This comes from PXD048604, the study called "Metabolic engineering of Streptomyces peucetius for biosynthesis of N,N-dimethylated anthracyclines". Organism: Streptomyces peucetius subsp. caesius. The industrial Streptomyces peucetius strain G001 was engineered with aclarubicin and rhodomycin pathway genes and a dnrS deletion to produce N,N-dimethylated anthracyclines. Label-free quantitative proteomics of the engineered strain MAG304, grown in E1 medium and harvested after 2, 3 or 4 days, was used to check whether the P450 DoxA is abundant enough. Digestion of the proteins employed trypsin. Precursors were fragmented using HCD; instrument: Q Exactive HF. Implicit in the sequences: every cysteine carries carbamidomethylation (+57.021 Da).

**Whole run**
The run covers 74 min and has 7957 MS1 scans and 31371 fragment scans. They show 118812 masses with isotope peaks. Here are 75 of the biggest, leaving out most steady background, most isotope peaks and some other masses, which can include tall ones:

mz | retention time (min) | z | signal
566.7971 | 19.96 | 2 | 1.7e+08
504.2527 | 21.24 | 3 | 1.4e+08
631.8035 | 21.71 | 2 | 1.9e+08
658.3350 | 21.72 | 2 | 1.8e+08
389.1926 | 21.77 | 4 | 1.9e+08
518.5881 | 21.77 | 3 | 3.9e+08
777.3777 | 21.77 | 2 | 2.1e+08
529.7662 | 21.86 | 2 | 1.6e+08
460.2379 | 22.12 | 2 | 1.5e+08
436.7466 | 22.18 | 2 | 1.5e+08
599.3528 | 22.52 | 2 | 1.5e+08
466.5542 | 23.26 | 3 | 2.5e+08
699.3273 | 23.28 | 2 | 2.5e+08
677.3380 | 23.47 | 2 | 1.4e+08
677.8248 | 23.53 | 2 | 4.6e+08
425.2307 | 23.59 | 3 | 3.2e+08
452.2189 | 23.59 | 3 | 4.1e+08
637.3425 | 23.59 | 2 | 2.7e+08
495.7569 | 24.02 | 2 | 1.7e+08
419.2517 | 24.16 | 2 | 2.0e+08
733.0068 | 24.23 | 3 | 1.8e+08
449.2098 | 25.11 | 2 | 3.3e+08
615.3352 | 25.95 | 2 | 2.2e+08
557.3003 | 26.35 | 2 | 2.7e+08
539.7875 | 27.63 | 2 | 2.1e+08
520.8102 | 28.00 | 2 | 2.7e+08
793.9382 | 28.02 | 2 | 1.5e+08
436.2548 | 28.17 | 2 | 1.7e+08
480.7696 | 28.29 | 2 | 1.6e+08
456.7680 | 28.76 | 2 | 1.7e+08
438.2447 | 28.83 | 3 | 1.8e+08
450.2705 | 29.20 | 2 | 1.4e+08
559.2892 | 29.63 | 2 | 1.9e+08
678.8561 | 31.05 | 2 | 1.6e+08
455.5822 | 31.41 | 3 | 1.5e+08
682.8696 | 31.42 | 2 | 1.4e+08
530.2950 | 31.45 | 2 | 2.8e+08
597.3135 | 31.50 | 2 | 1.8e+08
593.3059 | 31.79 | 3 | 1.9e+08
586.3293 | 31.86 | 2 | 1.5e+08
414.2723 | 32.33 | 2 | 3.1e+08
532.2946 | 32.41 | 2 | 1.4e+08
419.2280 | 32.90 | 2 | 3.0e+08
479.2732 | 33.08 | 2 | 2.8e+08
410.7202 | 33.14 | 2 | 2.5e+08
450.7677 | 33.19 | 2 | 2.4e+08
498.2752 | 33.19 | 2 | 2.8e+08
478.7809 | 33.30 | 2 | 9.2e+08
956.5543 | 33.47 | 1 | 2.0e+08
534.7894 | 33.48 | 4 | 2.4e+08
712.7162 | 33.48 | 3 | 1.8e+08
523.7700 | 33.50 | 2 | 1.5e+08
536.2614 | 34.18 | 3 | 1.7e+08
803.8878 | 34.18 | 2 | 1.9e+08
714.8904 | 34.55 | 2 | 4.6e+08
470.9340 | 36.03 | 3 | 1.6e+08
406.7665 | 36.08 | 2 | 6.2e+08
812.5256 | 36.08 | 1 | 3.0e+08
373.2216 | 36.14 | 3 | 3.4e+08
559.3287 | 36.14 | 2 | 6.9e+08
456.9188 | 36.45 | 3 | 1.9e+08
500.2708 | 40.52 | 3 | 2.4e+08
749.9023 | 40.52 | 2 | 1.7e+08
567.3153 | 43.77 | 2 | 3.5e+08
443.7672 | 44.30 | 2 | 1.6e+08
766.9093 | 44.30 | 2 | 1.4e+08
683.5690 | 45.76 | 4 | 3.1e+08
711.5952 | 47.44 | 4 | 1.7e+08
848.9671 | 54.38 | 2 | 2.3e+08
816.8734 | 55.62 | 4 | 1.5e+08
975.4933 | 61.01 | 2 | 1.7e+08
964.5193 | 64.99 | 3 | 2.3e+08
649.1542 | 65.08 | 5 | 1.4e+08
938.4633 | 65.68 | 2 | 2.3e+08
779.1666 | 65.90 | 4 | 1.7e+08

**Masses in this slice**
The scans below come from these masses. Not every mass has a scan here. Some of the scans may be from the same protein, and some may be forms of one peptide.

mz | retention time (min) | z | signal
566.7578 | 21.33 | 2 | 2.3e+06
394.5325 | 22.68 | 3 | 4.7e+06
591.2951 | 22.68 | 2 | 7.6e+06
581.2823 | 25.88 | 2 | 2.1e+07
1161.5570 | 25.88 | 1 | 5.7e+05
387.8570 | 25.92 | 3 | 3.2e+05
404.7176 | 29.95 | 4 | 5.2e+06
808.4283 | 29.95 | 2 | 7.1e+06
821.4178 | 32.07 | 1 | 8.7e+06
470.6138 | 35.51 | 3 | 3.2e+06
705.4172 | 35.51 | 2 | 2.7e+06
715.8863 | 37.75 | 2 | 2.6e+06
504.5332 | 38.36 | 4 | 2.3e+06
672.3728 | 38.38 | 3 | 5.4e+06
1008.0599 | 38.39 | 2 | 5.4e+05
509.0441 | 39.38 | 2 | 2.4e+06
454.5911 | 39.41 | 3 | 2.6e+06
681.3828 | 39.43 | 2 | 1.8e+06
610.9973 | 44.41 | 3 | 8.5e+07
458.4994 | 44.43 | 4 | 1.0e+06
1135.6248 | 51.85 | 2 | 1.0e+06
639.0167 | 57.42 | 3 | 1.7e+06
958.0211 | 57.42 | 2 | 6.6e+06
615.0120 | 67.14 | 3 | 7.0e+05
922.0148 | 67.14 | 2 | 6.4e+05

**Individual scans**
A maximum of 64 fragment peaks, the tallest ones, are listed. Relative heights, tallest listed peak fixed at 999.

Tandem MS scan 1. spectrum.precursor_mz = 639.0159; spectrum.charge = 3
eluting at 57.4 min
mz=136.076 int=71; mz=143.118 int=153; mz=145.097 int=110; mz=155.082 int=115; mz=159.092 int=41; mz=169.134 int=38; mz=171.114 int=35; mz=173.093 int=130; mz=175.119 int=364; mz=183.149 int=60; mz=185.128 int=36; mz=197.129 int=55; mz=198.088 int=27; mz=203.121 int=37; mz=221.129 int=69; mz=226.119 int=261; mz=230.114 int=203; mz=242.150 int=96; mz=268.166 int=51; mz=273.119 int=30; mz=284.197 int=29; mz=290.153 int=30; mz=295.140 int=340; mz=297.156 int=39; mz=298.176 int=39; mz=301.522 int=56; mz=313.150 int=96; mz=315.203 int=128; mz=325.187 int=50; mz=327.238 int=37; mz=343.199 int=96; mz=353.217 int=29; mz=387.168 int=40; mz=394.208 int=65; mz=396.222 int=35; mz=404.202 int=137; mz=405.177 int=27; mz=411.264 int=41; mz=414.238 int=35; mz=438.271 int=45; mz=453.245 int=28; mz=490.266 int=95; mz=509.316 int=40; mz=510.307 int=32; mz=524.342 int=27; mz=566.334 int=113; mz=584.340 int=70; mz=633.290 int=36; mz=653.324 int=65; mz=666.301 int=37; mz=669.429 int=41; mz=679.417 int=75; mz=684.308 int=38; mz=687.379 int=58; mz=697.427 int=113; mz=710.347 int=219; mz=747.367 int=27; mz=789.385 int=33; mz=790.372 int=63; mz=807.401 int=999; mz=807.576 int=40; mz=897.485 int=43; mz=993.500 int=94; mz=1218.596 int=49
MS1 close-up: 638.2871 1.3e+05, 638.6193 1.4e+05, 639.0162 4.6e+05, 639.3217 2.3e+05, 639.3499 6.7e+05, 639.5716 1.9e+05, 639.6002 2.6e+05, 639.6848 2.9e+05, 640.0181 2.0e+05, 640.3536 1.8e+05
Likeliest peptide: TAGILAGLPQSVPGYSIDR (99%)
Assigned peaks: {"immonium Y": 136.076, "internal-GI-CO": 143.118, "a2": 145.097, "b2-H2O": 155.082, "internal-VP-CO": 169.134, "internal-GI": 171.114, "b2": 173.093, "y1": 175.119, "internal-LA": 185.128, "internal-VP": 197.129, "internal-PQ": 226.119, "b3": 230.114, "internal-AGI": 242.150, "internal-GLP": 268.166, "y2-NH3": 273.119, "internal-GIL": 284.197, "internal-PQS-H2O": 295.140, "internal-PQS": 313.150, "a4": 315.203, "b4-H2O": 325.187, "b4": 343.199, "internal-GLPQ": 396.222, "y7^2+": 404.202, "internal-PGYS": 405.177, "b5-H2O": 438.271, "y4": 490.266, "b6-H2O": 509.316, "b7-H2O": 566.334, "b7": 584.340, "internal-PGYSID": 633.290, "y5": 653.324, "a8": 669.429, "b8-H2O": 679.417, "b8": 697.427, "y6": 710.347, "y7-H2O": 789.385, "y7-NH3": 790.372, "y7": 807.401, "y9": 993.500, "y11": 1218.596}

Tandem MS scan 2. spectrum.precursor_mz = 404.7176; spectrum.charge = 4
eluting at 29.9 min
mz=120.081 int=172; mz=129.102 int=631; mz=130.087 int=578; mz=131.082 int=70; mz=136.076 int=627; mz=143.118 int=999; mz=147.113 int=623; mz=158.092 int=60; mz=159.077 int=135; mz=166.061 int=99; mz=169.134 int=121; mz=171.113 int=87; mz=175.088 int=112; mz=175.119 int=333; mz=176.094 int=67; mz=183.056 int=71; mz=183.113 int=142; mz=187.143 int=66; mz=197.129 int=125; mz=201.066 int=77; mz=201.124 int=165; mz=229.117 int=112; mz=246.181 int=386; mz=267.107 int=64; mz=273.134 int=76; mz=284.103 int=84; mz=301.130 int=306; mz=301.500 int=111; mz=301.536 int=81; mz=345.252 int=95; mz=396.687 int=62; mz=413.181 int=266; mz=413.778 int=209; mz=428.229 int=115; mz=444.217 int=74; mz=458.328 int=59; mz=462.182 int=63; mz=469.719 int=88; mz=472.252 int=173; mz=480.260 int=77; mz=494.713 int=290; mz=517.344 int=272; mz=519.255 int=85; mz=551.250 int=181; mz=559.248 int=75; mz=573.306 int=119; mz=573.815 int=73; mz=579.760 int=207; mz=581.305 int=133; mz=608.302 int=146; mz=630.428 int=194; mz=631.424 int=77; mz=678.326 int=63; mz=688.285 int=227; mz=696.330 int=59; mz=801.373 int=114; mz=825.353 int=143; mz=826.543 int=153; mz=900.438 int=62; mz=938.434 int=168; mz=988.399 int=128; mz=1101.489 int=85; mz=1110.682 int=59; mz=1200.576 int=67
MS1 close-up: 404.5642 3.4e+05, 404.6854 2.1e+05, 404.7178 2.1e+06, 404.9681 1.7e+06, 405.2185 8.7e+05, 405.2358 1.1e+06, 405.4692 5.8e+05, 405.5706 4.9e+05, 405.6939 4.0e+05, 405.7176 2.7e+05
Likeliest peptide: GIYHETRADDLVVK (99%)
Assigned peaks: {"y1-H2O": 129.102, "y1-NH3": 130.087, "immonium Y": 136.076, "a2": 143.118, "y1": 147.113, "b2": 171.113, "y2": 246.181, "y3": 345.252, "y11^3+": 428.229, "internal-TRAD": 444.217, "y4": 458.328, "y10^2+": 573.306, "b10^2+": 579.760}

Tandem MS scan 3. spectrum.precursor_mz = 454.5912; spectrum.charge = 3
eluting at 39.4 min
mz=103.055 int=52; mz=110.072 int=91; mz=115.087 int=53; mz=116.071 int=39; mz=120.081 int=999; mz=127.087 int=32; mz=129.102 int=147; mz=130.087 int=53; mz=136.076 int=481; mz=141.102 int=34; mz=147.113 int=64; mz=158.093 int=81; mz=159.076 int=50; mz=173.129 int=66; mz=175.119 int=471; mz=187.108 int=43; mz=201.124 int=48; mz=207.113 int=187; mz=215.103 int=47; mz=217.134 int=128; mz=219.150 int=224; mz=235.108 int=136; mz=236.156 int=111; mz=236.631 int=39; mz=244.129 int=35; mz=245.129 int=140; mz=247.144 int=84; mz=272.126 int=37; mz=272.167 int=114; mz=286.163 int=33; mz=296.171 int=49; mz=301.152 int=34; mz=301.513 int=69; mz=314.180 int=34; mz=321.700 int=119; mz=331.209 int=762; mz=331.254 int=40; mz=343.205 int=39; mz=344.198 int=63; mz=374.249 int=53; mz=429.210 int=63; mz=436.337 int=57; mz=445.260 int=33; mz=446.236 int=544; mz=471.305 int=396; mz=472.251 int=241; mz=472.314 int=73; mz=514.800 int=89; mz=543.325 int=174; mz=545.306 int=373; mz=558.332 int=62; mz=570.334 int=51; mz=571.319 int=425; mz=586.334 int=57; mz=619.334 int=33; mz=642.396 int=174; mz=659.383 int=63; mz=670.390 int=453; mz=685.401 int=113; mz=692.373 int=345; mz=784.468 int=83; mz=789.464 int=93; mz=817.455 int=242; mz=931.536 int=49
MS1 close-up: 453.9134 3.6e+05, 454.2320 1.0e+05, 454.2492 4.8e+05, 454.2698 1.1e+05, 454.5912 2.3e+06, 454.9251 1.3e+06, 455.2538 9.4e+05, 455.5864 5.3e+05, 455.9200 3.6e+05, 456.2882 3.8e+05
Likeliest peptide: TVRDVVFVDGVR (99%)
Assigned peaks: {"immonium F": 120.081, "y1-NH3": 158.093, "a2": 173.129, "y1": 175.119, "internal-DV-CO": 187.108, "b2": 201.124, "internal-DV": 215.103, "internal-VF-CO": 219.150, "b4^2+": 236.631, "internal-VF": 247.144, "internal-VDG": 272.126, "b5^2+": 286.163, "y3-NH3": 314.180, "y3": 331.209, "y4-NH3": 429.210, "y4": 446.236, "b4": 472.251, "a5": 543.325, "y5": 545.306, "b5": 571.319, "a6": 642.396, "b6": 670.390, "y6": 692.373, "a7": 789.464, "b7": 817.455}
Probably mixed in: YATPFVVDPAKR/3 at m/z 455.25, with b2 235.108, y3 374.249, y4 471.305, y5 586.334, y6 685.401, y7 784.468, y8 931.536

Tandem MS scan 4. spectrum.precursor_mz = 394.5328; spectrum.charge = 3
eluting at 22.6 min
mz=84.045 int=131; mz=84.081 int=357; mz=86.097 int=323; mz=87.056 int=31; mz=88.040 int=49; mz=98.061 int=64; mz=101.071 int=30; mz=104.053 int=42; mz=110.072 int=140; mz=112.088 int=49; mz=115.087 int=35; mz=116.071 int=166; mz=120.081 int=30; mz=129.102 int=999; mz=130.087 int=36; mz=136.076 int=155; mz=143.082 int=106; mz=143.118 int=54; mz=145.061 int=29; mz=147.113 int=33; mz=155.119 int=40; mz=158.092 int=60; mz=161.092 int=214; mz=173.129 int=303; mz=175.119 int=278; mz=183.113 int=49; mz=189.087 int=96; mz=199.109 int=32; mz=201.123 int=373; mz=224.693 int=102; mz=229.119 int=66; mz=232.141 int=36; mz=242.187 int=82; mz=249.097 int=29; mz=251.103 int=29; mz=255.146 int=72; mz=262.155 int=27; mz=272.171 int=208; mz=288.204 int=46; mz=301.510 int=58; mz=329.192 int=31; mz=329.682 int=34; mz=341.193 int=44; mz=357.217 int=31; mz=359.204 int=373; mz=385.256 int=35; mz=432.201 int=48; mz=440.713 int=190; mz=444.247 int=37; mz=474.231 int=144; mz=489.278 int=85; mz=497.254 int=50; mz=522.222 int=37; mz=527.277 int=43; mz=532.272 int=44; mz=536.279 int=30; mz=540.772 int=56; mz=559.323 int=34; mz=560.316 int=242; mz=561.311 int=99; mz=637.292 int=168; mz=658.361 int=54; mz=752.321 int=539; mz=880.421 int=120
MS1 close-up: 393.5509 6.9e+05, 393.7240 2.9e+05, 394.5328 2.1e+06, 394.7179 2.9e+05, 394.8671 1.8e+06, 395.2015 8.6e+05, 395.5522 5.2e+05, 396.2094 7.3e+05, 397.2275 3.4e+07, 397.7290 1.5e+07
Likeliest peptide: TSLKDYDSPR (99%)
Assigned peaks: {"immonium K-NH3": 84.081, "immonium L/I": 86.097, "immonium D": 88.040, "immonium R-NH3": 112.088, "immonium Y": 136.076, "y1-NH3": 158.092, "a2": 161.092, "internal-SL-CO": 173.129, "y1": 175.119, "internal-SL-H2O": 183.113, "b2": 189.087, "internal-SL": 201.123, "internal-LK": 242.187, "y2-NH3": 255.146, "y2": 272.171, "y3-H2O": 341.193, "y3": 359.204, "y7-NH3^2+": 432.201, "y7^2+": 440.713, "internal-SLKD": 444.247, "y4": 474.231, "y8^2+": 497.254, "internal-KDYD": 522.222, "b5-H2O": 527.277, "y9^2+": 540.772, "y5": 637.292, "y6": 752.321, "y7": 880.421}

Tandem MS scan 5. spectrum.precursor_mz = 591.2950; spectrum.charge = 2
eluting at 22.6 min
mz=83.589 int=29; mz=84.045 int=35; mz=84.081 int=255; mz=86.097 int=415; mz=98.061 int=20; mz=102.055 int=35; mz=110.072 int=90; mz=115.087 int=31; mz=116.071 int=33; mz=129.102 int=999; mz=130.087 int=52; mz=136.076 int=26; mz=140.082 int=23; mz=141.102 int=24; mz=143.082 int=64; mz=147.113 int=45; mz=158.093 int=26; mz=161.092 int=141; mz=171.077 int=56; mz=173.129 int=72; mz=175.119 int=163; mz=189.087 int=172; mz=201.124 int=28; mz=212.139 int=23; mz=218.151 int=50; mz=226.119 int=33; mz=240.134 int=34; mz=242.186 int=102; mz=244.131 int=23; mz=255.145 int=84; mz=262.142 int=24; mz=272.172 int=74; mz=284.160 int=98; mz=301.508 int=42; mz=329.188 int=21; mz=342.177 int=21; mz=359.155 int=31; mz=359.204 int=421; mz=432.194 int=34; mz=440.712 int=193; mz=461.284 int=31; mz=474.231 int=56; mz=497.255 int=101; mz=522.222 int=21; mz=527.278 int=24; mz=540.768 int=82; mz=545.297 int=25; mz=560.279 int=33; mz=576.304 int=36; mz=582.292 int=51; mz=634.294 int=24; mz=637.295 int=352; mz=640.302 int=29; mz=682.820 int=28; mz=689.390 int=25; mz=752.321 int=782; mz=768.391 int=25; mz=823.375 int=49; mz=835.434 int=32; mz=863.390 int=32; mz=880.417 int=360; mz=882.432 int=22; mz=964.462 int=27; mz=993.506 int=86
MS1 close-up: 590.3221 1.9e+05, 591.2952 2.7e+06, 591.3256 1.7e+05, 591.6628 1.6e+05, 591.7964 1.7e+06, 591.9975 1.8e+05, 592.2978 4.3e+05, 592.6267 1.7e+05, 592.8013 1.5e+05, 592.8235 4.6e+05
The same neutral mass as scan 4, at another charge and at about the same time. Recurring here: that scan's y3, y4, y5, y6, y7, y7^2+, y8^2+ and y9^2+.
Likeliest peptide: TSLKDYDSPR (99%)
Assigned peaks: {"immonium K-NH3": 84.081, "immonium L/I": 86.097, "immonium Y": 136.076, "y1-NH3": 158.093, "a2": 161.092, "b2-H2O": 171.077, "internal-SL-CO": 173.129, "y1": 175.119, "b2": 189.087, "internal-SL": 201.124, "internal-LK": 242.186, "internal-KD": 244.131, "y2-NH3": 255.145, "y2": 272.172, "b3-H2O": 284.160, "y3-NH3": 342.177, "y3": 359.204, "y7-NH3^2+": 432.194, "y7^2+": 440.712, "y4": 474.231, "y8^2+": 497.255, "internal-KDYD": 522.222, "b5-H2O": 527.278, "y9^2+": 540.768, "b5": 545.297, "precursor-H2O^2+": 582.292, "y5": 637.295, "y6": 752.321, "y7-NH3": 863.390, "y7": 880.417, "y8": 993.506}

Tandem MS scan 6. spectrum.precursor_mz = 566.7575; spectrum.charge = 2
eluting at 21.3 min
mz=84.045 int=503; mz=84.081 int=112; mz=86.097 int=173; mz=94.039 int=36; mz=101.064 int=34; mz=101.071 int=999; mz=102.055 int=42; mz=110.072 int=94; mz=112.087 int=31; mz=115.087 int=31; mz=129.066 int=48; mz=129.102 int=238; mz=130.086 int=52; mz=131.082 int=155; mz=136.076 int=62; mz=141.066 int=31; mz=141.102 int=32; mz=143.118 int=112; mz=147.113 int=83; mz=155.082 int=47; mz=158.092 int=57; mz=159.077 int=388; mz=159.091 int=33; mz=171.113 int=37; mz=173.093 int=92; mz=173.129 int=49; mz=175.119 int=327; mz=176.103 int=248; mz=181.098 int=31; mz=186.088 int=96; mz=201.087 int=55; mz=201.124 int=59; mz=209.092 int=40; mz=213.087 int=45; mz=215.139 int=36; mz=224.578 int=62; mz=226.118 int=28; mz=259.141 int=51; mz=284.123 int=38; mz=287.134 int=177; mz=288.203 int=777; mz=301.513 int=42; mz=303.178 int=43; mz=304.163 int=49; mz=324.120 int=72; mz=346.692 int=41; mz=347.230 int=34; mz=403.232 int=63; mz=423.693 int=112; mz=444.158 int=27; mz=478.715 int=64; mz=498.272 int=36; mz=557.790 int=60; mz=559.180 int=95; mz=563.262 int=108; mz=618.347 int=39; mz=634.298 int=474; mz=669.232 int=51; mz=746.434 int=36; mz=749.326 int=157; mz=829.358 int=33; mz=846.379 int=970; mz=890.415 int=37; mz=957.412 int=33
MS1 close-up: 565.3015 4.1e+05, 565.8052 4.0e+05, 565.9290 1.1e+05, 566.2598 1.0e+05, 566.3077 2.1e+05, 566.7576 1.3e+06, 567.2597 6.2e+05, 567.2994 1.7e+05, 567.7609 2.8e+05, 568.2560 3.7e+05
Likeliest peptide: TGQPDACDIR (99%)
Assigned peaks: {"immonium Q-NH3": 84.045, "immonium L/I": 86.097, "immonium Q": 101.071, "immonium R-NH3": 112.087, "a2": 131.082, "b2-H2O": 141.066, "y1-NH3": 158.092, "b2": 159.077, "y1": 175.119, "internal-GQ": 186.088, "internal-PD": 213.087, "internal-QP": 226.118, "a3": 259.141, "internal-PDA": 284.123, "b3": 287.134, "y2": 288.203, "y3": 403.232, "y7^2+": 423.693, "internal-PDAC": 444.158, "y8-H2O^2+": 478.715, "internal-PDACD": 559.180, "y4": 563.262, "y5": 634.298, "y6": 749.326, "y7-NH3": 829.358, "y7": 846.379, "y8-NH3": 957.412}

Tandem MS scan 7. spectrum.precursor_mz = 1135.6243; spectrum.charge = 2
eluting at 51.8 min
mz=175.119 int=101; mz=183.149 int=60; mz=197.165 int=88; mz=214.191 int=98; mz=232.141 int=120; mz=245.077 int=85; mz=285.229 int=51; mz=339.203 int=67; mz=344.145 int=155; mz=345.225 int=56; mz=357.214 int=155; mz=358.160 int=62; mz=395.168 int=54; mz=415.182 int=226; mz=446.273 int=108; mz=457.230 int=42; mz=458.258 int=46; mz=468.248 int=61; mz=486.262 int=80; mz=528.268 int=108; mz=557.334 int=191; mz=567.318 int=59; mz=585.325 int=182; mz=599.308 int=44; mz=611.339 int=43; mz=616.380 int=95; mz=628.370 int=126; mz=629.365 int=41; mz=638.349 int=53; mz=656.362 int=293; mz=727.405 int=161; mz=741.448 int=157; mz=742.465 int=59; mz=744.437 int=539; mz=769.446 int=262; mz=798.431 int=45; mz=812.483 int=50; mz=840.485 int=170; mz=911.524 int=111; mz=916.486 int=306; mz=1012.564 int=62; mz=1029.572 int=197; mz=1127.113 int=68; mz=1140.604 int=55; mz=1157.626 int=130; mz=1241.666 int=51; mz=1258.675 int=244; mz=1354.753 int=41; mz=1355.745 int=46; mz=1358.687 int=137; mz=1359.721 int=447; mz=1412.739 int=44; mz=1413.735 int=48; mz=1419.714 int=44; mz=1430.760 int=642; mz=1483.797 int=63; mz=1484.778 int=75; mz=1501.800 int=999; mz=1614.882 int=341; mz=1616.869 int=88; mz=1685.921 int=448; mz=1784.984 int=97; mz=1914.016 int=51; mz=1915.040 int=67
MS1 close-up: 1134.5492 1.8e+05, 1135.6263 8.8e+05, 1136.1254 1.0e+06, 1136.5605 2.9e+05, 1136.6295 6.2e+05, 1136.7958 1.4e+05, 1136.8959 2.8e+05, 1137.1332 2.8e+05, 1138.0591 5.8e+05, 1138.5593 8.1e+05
Likeliest peptide: KIDEVAIAATTQIGDQGLTLGR (99%)
Assigned peaks: {"y1": 175.119, "a2": 214.191, "y2": 232.141, "internal-DE": 245.077, "b3-H2O": 339.203, "internal-DEV": 344.145, "y3": 345.225, "b3": 357.214, "internal-IDE": 358.160, "internal-DEVA": 415.182, "y4": 446.273, "internal-IDEV": 457.230, "a4": 458.258, "b4-H2O": 468.248, "b4": 486.262, "a5": 557.334, "b5-H2O": 567.318, "b5": 585.325, "y6": 616.380, "a6": 628.370, "b6-H2O": 638.349, "b6": 656.362, "y7-NH3": 727.405, "a7": 741.448, "y7": 744.437, "b7": 769.446, "a8": 812.483, "b8": 840.485, "b9": 911.524, "y9": 916.486, "b10": 1012.564, "y10": 1029.572, "precursor-NH3^2+": 1127.113, "y11-NH3": 1140.604, "y11": 1157.626, "b12": 1241.666, "y12": 1258.675, "b13": 1354.753, "b13 M+1": 1355.745, "y13": 1359.721, "y14-H2O": 1412.739, "y14-NH3": 1413.735, "y14": 1430.760, "y15-H2O": 1483.797, "y15-NH3": 1484.778, "y15": 1501.800, "y16": 1614.882, "y17": 1685.921, "y18": 1784.984, "y19": 1914.016}

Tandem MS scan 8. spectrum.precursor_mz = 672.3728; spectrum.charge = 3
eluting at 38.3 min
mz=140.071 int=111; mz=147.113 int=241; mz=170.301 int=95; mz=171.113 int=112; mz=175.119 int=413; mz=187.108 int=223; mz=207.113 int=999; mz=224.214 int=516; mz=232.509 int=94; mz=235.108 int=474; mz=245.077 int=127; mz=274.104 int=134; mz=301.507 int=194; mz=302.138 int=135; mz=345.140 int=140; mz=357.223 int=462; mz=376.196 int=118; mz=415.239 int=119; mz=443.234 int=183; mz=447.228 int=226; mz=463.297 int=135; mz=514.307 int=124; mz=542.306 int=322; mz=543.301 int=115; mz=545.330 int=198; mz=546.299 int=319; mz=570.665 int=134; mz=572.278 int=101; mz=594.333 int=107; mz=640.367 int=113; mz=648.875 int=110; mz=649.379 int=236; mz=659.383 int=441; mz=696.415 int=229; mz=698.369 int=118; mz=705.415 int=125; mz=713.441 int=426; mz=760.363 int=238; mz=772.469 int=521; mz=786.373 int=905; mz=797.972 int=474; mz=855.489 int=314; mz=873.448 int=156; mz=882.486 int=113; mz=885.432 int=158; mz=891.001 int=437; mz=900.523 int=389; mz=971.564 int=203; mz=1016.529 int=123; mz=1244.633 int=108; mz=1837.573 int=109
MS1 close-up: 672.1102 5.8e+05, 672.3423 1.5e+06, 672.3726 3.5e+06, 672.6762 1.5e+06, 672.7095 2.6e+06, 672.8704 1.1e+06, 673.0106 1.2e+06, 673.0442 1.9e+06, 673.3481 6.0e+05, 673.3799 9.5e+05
Likeliest peptide: AYADGKIQQDLVPVSVRR (90%)
Assigned peaks: {"y1": 175.119, "a2": 207.113, "b2": 235.108, "y6^2+": 357.223, "y8^2+": 463.297, "y11-NH3^2+": 640.367, "y11^2+": 648.875, "y6-NH3": 696.415, "y12^2+": 705.415, "y6": 713.441, "y14^2+": 797.972, "y15^2+": 855.489, "y16-NH3^2+": 882.486, "y16^2+": 891.001}
Probably mixed in: RTGGAVEDVNDEQVVDAIK/3 at m/z 672.34, with y1 147.113, b5 443.234, b6 542.306, y5 545.330, b8 786.373, y9 1016.529

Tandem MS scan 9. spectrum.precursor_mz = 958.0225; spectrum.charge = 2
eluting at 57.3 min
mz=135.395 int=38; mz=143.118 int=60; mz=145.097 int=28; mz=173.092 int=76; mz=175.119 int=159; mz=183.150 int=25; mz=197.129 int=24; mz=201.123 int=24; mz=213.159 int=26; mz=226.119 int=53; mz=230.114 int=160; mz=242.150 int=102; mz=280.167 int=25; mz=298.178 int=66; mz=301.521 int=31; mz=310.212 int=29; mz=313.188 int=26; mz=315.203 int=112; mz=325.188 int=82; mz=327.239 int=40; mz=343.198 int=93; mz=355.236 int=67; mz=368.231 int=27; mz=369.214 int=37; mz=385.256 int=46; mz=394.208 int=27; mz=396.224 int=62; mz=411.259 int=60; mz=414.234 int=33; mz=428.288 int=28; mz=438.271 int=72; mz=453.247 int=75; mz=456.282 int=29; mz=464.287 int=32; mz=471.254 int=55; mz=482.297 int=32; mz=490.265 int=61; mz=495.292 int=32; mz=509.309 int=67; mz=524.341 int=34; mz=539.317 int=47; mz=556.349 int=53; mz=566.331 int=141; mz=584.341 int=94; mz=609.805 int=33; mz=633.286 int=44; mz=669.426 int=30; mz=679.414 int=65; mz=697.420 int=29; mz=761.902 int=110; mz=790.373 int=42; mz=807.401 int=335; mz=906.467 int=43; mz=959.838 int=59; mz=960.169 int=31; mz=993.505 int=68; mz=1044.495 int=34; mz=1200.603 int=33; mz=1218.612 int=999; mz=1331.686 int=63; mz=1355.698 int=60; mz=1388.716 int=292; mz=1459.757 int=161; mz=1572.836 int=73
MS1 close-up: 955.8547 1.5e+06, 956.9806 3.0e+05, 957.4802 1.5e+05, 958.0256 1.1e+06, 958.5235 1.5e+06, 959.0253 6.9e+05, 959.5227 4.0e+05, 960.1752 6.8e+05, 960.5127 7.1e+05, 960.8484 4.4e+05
The same neutral mass as scan 1, in a different charge state and at about the same time. The peaks in common include that scan's b4, b7, b8, y1, y4, y7, y9 and y11.
Likeliest peptide: TAGILAGLPQSVPGYSIDR (99%)
Assigned peaks: {"a2": 145.097, "b2": 173.092, "y1": 175.119, "internal-VP": 197.129, "internal-SI": 201.123, "internal-PQ": 226.119, "b3": 230.114, "internal-AGI": 242.150, "a4": 315.203, "b4-H2O": 325.188, "b4": 343.198, "internal-AGIL": 355.236, "internal-GLPQ": 396.224, "a5": 428.288, "b5-H2O": 438.271, "b5": 456.282, "y4": 490.265, "b6-H2O": 509.309, "a7": 556.349, "b7-H2O": 566.331, "b7": 584.341, "y11^2+": 609.805, "internal-PGYSID": 633.286, "a8": 669.426, "b8-H2O": 679.414, "b8": 697.420, "y7-NH3": 790.373, "y7": 807.401, "y8": 906.467, "y9": 993.505, "y11-H2O": 1200.603, "y11": 1218.612, "y12": 1331.686, "y13": 1388.716, "y14": 1459.757, "y15": 1572.836}

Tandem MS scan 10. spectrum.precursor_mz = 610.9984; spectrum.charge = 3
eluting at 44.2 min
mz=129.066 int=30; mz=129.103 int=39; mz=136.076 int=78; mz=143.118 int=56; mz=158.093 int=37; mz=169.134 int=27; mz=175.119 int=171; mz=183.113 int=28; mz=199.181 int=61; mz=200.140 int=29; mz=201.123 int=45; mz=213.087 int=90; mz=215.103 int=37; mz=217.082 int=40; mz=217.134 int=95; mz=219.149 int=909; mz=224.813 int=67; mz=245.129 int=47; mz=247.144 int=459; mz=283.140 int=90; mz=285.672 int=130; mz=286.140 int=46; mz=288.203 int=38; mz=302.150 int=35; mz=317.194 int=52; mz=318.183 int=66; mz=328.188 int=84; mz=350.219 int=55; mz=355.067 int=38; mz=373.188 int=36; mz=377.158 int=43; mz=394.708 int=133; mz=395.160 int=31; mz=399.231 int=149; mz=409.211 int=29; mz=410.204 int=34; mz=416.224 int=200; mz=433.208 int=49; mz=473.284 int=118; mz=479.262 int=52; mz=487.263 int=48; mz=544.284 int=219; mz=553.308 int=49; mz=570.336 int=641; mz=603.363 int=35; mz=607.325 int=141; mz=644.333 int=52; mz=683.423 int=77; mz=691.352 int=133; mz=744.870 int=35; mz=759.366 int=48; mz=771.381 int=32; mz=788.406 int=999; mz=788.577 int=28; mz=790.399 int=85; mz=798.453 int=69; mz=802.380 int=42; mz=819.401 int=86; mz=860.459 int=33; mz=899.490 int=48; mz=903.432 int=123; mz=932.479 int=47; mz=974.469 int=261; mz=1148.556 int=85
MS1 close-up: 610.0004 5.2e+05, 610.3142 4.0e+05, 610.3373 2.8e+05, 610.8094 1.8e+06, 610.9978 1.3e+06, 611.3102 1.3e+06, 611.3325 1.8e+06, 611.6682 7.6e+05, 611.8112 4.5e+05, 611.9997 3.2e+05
Likeliest peptide: IVHEQPDLTDLPGQLR (99%)
Assigned peaks: {"y1-NH3": 158.093, "y1": 175.119, "internal-PGQ": 283.140, "y5^2+": 285.672, "y2": 288.203, "b3": 350.219, "y3-NH3": 399.231, "b7^2+": 410.204, "y4": 473.284, "b4": 479.262, "y5-NH3": 553.308, "y5": 570.336, "b5": 607.325, "y6": 683.423, "y7": 798.453, "b7-NH3": 802.380, "b7": 819.401, "y8": 899.490, "b8": 932.479, "b10": 1148.556}
Probably mixed in: HGVPVLAGEVIDTPEAAR/3 at m/z 611.00, with y3 317.194, b6 603.363, y6 644.333, y7 759.366, b9 860.459

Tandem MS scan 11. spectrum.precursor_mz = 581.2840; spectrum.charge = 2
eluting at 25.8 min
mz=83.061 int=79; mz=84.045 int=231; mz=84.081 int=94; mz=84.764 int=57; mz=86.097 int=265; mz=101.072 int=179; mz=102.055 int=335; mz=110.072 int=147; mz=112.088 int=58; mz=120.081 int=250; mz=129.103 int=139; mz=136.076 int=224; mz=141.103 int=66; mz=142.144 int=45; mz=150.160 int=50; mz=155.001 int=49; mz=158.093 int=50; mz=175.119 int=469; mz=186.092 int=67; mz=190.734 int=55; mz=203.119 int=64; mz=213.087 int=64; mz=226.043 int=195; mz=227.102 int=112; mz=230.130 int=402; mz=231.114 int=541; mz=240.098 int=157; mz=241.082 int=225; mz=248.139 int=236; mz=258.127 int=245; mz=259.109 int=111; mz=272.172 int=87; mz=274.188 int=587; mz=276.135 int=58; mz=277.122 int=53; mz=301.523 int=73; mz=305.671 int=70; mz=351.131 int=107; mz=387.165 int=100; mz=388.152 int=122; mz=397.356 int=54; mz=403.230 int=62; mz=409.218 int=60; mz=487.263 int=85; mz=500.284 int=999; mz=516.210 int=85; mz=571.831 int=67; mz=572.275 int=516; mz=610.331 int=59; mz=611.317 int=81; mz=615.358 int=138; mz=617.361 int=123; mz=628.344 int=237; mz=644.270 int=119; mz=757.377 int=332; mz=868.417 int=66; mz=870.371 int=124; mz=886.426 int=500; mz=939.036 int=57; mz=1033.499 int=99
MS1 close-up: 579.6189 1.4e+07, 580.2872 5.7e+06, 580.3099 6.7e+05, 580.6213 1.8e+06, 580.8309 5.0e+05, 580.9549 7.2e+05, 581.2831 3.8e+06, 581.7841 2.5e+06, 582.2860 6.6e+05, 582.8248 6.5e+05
Likeliest peptide: QFEEQPEVR (99%)
Assigned peaks: {"immonium E-H2O": 84.045, "a1": 101.072, "immonium E": 102.055, "immonium R-NH3": 112.088, "immonium F": 120.081, "y1-NH3": 158.093, "y1": 175.119, "internal-PE": 227.102, "a2": 248.139, "b2-H2O": 258.127, "b2-NH3": 259.109, "y2": 274.188, "b2": 276.135, "y5-H2O^2+": 305.671, "b3-H2O": 387.165, "b3-NH3": 388.152, "y3": 403.230, "y4": 500.284, "b4-H2O": 516.210, "precursor-H2O^2+": 572.275, "y5-H2O": 610.331, "y5-NH3": 611.317, "y5": 628.344, "b5-H2O": 644.270, "y6": 757.377, "y7-H2O": 868.417, "b7-H2O": 870.371, "y7": 886.426, "y8": 1033.499}

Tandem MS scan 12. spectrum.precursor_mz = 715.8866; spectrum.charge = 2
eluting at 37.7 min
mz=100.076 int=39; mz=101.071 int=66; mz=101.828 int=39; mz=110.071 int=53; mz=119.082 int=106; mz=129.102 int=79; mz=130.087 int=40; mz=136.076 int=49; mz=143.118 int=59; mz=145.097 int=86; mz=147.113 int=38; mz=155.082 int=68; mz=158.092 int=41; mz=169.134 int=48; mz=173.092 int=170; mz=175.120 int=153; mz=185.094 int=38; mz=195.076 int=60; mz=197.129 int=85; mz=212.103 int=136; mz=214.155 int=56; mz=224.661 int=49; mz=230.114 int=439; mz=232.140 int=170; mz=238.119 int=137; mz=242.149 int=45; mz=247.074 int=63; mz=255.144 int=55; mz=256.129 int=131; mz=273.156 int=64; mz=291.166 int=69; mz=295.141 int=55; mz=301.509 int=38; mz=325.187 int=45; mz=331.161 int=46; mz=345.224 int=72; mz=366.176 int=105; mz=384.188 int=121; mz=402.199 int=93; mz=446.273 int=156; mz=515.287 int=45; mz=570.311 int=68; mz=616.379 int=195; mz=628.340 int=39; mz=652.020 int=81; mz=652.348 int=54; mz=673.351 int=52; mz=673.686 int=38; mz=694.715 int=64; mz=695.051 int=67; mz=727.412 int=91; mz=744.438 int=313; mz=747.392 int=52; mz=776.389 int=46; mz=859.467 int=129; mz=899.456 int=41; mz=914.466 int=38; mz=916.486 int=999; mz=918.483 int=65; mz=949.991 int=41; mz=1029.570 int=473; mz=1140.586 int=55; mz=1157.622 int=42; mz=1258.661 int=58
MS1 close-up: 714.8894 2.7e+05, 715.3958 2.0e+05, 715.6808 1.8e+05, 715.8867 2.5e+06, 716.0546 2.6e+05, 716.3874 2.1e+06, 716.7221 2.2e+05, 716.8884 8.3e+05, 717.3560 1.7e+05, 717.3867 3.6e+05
Against scan 7, the neutral mass is about 839.48 Da lighter. Shared peaks include scan 7's y2, y3, y4, y6, y7, y9, y10 and y11. Shifted by that mass: scan 7's b10 to 173.092 (b2 here), b12 to 402.199 (b4 here), b13 to 515.287 (b5 here).
Likeliest peptide: ATTQIGDQGLTLGR (99%)
Assigned peaks: {"immonium Q": 101.071, "a2": 145.097, "b2-H2O": 155.082, "y1-NH3": 158.092, "b2": 173.092, "y1": 175.120, "internal-TQ-H2O": 212.103, "internal-QI-CO": 214.155, "internal-TQ": 230.114, "y2": 232.140, "internal-QI": 242.149, "b3-H2O": 256.129, "internal-TTQ": 331.161, "y3": 345.224, "b4-H2O": 384.188, "b4": 402.199, "y4": 446.273, "b5": 515.287, "y11-H2O^2+": 570.311, "y6": 616.379, "y7-NH3": 727.412, "y7": 744.438, "y8": 859.467, "y9-NH3": 899.456, "y9": 916.486, "y10": 1029.570, "y11": 1157.622}

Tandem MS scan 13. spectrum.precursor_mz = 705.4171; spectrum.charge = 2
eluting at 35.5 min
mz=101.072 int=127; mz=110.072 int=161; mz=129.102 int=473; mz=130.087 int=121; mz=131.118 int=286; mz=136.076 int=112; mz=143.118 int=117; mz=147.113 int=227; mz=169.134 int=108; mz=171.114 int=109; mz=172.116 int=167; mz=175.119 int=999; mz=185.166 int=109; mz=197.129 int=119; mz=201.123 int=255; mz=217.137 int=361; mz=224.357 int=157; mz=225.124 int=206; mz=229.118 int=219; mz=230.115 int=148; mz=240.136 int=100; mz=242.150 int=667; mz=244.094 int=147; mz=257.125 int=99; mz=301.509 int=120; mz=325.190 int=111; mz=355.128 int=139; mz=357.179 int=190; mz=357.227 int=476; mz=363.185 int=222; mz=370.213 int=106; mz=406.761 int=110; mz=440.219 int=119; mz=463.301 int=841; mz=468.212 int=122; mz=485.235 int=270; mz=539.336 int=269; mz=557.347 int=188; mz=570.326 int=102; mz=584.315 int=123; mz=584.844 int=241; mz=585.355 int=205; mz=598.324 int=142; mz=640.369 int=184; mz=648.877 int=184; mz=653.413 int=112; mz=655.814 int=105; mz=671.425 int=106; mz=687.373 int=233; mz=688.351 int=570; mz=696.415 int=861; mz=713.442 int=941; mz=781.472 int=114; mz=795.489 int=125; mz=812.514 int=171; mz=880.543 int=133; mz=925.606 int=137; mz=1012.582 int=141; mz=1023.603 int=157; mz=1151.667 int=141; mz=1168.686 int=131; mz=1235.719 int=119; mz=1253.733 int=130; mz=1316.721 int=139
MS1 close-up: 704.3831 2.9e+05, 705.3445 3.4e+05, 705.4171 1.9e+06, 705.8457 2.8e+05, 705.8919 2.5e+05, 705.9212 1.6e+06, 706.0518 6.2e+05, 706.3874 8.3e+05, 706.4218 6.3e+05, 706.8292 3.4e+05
Compared with scan 8, this peptide measures about 605.28 Da lighter. Recurring here: that scan's y1, y6, y6^2+, y8^2+ and y11^2+.
Likeliest peptide: IQQDLVPVSVRR (99%)
Assigned peaks: {"immonium Q": 101.072, "internal-VP-CO": 169.134, "y1": 175.119, "internal-VP": 197.129, "internal-DL-CO": 201.123, "b2-NH3": 225.124, "internal-DL": 229.118, "b2": 242.150, "internal-QD": 244.094, "internal-QQ": 257.125, "internal-QDL": 357.179, "y6^2+": 357.227, "b3": 370.213, "y7^2+": 406.761, "y8^2+": 463.301, "b4-NH3": 468.212, "b4": 485.235, "internal-PVSVR": 539.336, "a5": 570.326, "y10^2+": 584.844, "b5": 598.324, "y11-NH3^2+": 640.369, "y11^2+": 648.877, "precursor-H2O^2+": 696.415, "y6": 713.442, "y7-NH3": 795.489, "y7": 812.514, "y8": 925.606, "y9-NH3": 1023.603, "y10-NH3": 1151.667, "y10": 1168.686, "b11": 1235.719}

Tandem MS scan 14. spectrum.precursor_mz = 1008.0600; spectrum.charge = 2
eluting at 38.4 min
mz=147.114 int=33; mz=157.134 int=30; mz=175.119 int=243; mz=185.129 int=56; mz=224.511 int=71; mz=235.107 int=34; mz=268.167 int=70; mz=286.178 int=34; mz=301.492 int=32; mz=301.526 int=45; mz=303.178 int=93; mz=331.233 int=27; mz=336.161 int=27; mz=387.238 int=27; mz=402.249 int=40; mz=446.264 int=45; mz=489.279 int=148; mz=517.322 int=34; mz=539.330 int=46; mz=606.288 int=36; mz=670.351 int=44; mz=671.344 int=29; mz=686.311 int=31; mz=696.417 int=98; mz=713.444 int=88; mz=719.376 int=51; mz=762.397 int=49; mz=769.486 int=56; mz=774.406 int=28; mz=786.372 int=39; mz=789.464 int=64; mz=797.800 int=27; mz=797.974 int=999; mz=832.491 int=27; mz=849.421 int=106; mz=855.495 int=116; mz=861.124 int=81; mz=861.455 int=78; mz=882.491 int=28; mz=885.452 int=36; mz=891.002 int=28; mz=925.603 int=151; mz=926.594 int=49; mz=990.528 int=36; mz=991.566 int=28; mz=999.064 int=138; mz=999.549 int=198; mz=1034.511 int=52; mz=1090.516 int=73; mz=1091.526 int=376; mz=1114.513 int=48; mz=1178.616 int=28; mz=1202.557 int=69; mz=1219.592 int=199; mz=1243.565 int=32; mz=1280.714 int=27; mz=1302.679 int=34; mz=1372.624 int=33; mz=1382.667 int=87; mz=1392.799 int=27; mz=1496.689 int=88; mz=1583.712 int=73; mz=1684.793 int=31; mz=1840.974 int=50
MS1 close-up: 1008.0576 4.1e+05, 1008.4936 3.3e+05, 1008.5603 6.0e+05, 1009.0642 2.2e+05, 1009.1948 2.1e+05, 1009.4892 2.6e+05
The same neutral mass as scan 8, in a different charge state and at about the same time. The peaks in common include scan 8's b2, y1, y6, y14^2+, y15^2+ and y16^2+.
Likeliest peptide: AYADGKIQQDLVPVSVRR (99%)
Assigned peaks: {"y1": 175.119, "b2": 235.107, "internal-VSV-H2O": 268.167, "internal-VSV": 286.178, "y4": 517.322, "internal-PVSVR": 539.330, "b6": 606.288, "y6-NH3": 696.417, "y6": 713.444, "b7": 719.376, "y14-NH3^2+": 789.464, "y14^2+": 797.974, "y15^2+": 855.495, "y16-NH3^2+": 882.491, "y16^2+": 891.002, "y8": 925.603, "precursor-H2O^2+": 999.064, "precursor-NH3^2+": 999.549, "b10": 1090.516, "b12": 1302.679, "y12-NH3": 1392.799, "b17": 1840.974}

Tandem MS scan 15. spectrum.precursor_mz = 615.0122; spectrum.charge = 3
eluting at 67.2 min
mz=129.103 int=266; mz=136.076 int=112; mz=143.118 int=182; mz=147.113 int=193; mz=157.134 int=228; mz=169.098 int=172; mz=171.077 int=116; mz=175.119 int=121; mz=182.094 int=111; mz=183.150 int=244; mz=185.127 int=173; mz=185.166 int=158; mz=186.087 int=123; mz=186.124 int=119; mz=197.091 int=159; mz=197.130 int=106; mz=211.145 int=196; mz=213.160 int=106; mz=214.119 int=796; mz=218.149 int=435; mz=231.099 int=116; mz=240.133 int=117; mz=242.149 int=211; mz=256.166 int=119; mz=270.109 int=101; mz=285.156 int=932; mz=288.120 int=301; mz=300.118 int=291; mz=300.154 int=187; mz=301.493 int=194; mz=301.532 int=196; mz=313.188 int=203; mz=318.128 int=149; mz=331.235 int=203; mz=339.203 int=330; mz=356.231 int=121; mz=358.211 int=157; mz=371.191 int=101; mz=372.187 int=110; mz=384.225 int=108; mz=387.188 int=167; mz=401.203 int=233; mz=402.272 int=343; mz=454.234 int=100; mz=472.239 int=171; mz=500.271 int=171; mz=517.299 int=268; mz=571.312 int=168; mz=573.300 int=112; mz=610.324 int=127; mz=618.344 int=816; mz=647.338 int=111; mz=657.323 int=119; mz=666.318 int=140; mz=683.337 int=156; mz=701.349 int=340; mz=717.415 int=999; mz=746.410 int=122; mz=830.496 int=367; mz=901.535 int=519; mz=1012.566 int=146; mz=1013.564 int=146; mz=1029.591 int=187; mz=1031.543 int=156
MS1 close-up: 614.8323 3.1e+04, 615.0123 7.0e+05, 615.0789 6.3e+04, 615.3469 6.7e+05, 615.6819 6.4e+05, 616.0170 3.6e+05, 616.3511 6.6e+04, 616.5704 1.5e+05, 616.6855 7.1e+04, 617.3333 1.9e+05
Likeliest peptide: VNAVSTQ[Deamidated]IQALVTDALAK (90%)
Assigned peaks: {"y1-H2O": 129.103, "y1": 147.113, "internal-AL-CO": 157.134, "internal-AL": 185.127, "internal-LV-CO": 185.166, "internal-NA": 186.087, "a2": 186.124, "b2-NH3": 197.091, "internal-LV": 213.160, "b2": 214.119, "y2": 218.149, "internal-TQ[Deamidated]": 231.099, "internal-IQ": 242.149, "internal-ALA": 256.166, "internal-TDA-H2O": 270.109, "b3": 285.156, "internal-TDA": 288.120, "internal-STQ[Deamidated]-H2O": 300.118, "internal-DAL": 300.154, "internal-IQA": 313.188, "internal-STQ[Deamidated]": 318.128, "y3": 331.235, "a4": 356.231, "internal-Q[Deamidated]IQ": 371.191, "internal-NAVS": 372.187, "b4": 384.225, "internal-VTDA": 387.188, "internal-TDAL": 401.203, "y4": 402.272, "b5-NH3": 454.234, "internal-TQ[Deamidated]IQ": 472.239, "y5-NH3": 500.271, "y5": 517.299, "y6": 618.344, "b7-H2O": 683.337, "b7": 701.349, "y7": 717.415, "y8": 830.496, "y9": 901.535, "y10-NH3": 1012.566, "y10-NH3 M+1": 1013.564, "y10": 1029.591}

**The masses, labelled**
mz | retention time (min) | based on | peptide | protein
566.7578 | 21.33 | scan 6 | TGQPDACDIR | -
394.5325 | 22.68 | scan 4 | TSLKDYDSPR | -
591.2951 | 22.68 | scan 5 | TSLKDYDSPR | -
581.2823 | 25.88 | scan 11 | QFEEQPEVR | Acetyl-CoA C-acyltransferase (A0ABY6IDP4)
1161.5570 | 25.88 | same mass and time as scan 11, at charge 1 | QFEEQPEVR | Acetyl-CoA C-acyltransferase (A0ABY6IDP4)
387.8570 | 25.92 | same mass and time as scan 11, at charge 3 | QFEEQPEVR | Acetyl-CoA C-acyltransferase (A0ABY6IDP4)
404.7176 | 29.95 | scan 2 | GIYHETRADDLVVK | Acetyl-CoA C-acyltransferase (A0ABY6IDP4)
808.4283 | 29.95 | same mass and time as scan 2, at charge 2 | GIYHETRADDLVVK | Acetyl-CoA C-acyltransferase (A0ABY6IDP4)
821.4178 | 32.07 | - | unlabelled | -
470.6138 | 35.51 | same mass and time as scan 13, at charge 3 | IQQDLVPVSVRR | Acetyl-CoA C-acyltransferase (A0ABY6IDP4)
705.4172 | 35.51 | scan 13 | IQQDLVPVSVRR | Acetyl-CoA C-acyltransferase (A0ABY6IDP4)
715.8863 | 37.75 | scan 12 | ATTQIGDQGLTLGR | Acetyl-CoA C-acyltransferase (A0ABY6IDP4)
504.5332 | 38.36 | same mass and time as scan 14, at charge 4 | AYADGKIQQDLVPVSVRR | Acetyl-CoA C-acyltransferase (A0ABY6IDP4)
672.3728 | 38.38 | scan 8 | AYADGKIQQDLVPVSVRR | Acetyl-CoA C-acyltransferase (A0ABY6IDP4)
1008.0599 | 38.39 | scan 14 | AYADGKIQQDLVPVSVRR | Acetyl-CoA C-acyltransferase (A0ABY6IDP4)
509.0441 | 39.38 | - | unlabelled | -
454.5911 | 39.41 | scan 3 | TVRDVVFVDGVR | Acetyl-CoA C-acyltransferase (A0ABY6IDP4)
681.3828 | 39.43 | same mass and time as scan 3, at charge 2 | TVRDVVFVDGVR | Acetyl-CoA C-acyltransferase (A0ABY6IDP4)
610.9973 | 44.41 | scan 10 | IVHEQPDLTDLPGQLR | -
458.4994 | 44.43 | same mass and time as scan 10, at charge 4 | IVHEQPDLTDLPGQLR | -
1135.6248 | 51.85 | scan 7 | KIDEVAIAATTQIGDQGLTLGR | Acetyl-CoA C-acyltransferase (A0ABY6IDP4)
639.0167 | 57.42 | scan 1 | TAGILAGLPQSVPGYSIDR | Acetyl-CoA C-acyltransferase (A0ABY6IDP4)
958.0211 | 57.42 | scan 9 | TAGILAGLPQSVPGYSIDR | Acetyl-CoA C-acyltransferase (A0ABY6IDP4)
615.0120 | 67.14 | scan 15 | VNAVSTQ[Deamidated]IQALVTDALAK | -
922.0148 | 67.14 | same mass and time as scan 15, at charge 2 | VNAVSTQ[Deamidated]IQALVTDALAK | -

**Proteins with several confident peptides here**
- Scans 1, 2, 3, 7, 8, 9, 11, 12, 13 and 14: 8 peptides of Acetyl-CoA C-acyltransferase (OGH68_29140, A0ABY6IDP4). These scans cover residues 4-15, 25-38, 54-94, 187-204 and 370-378 of its 408 residues.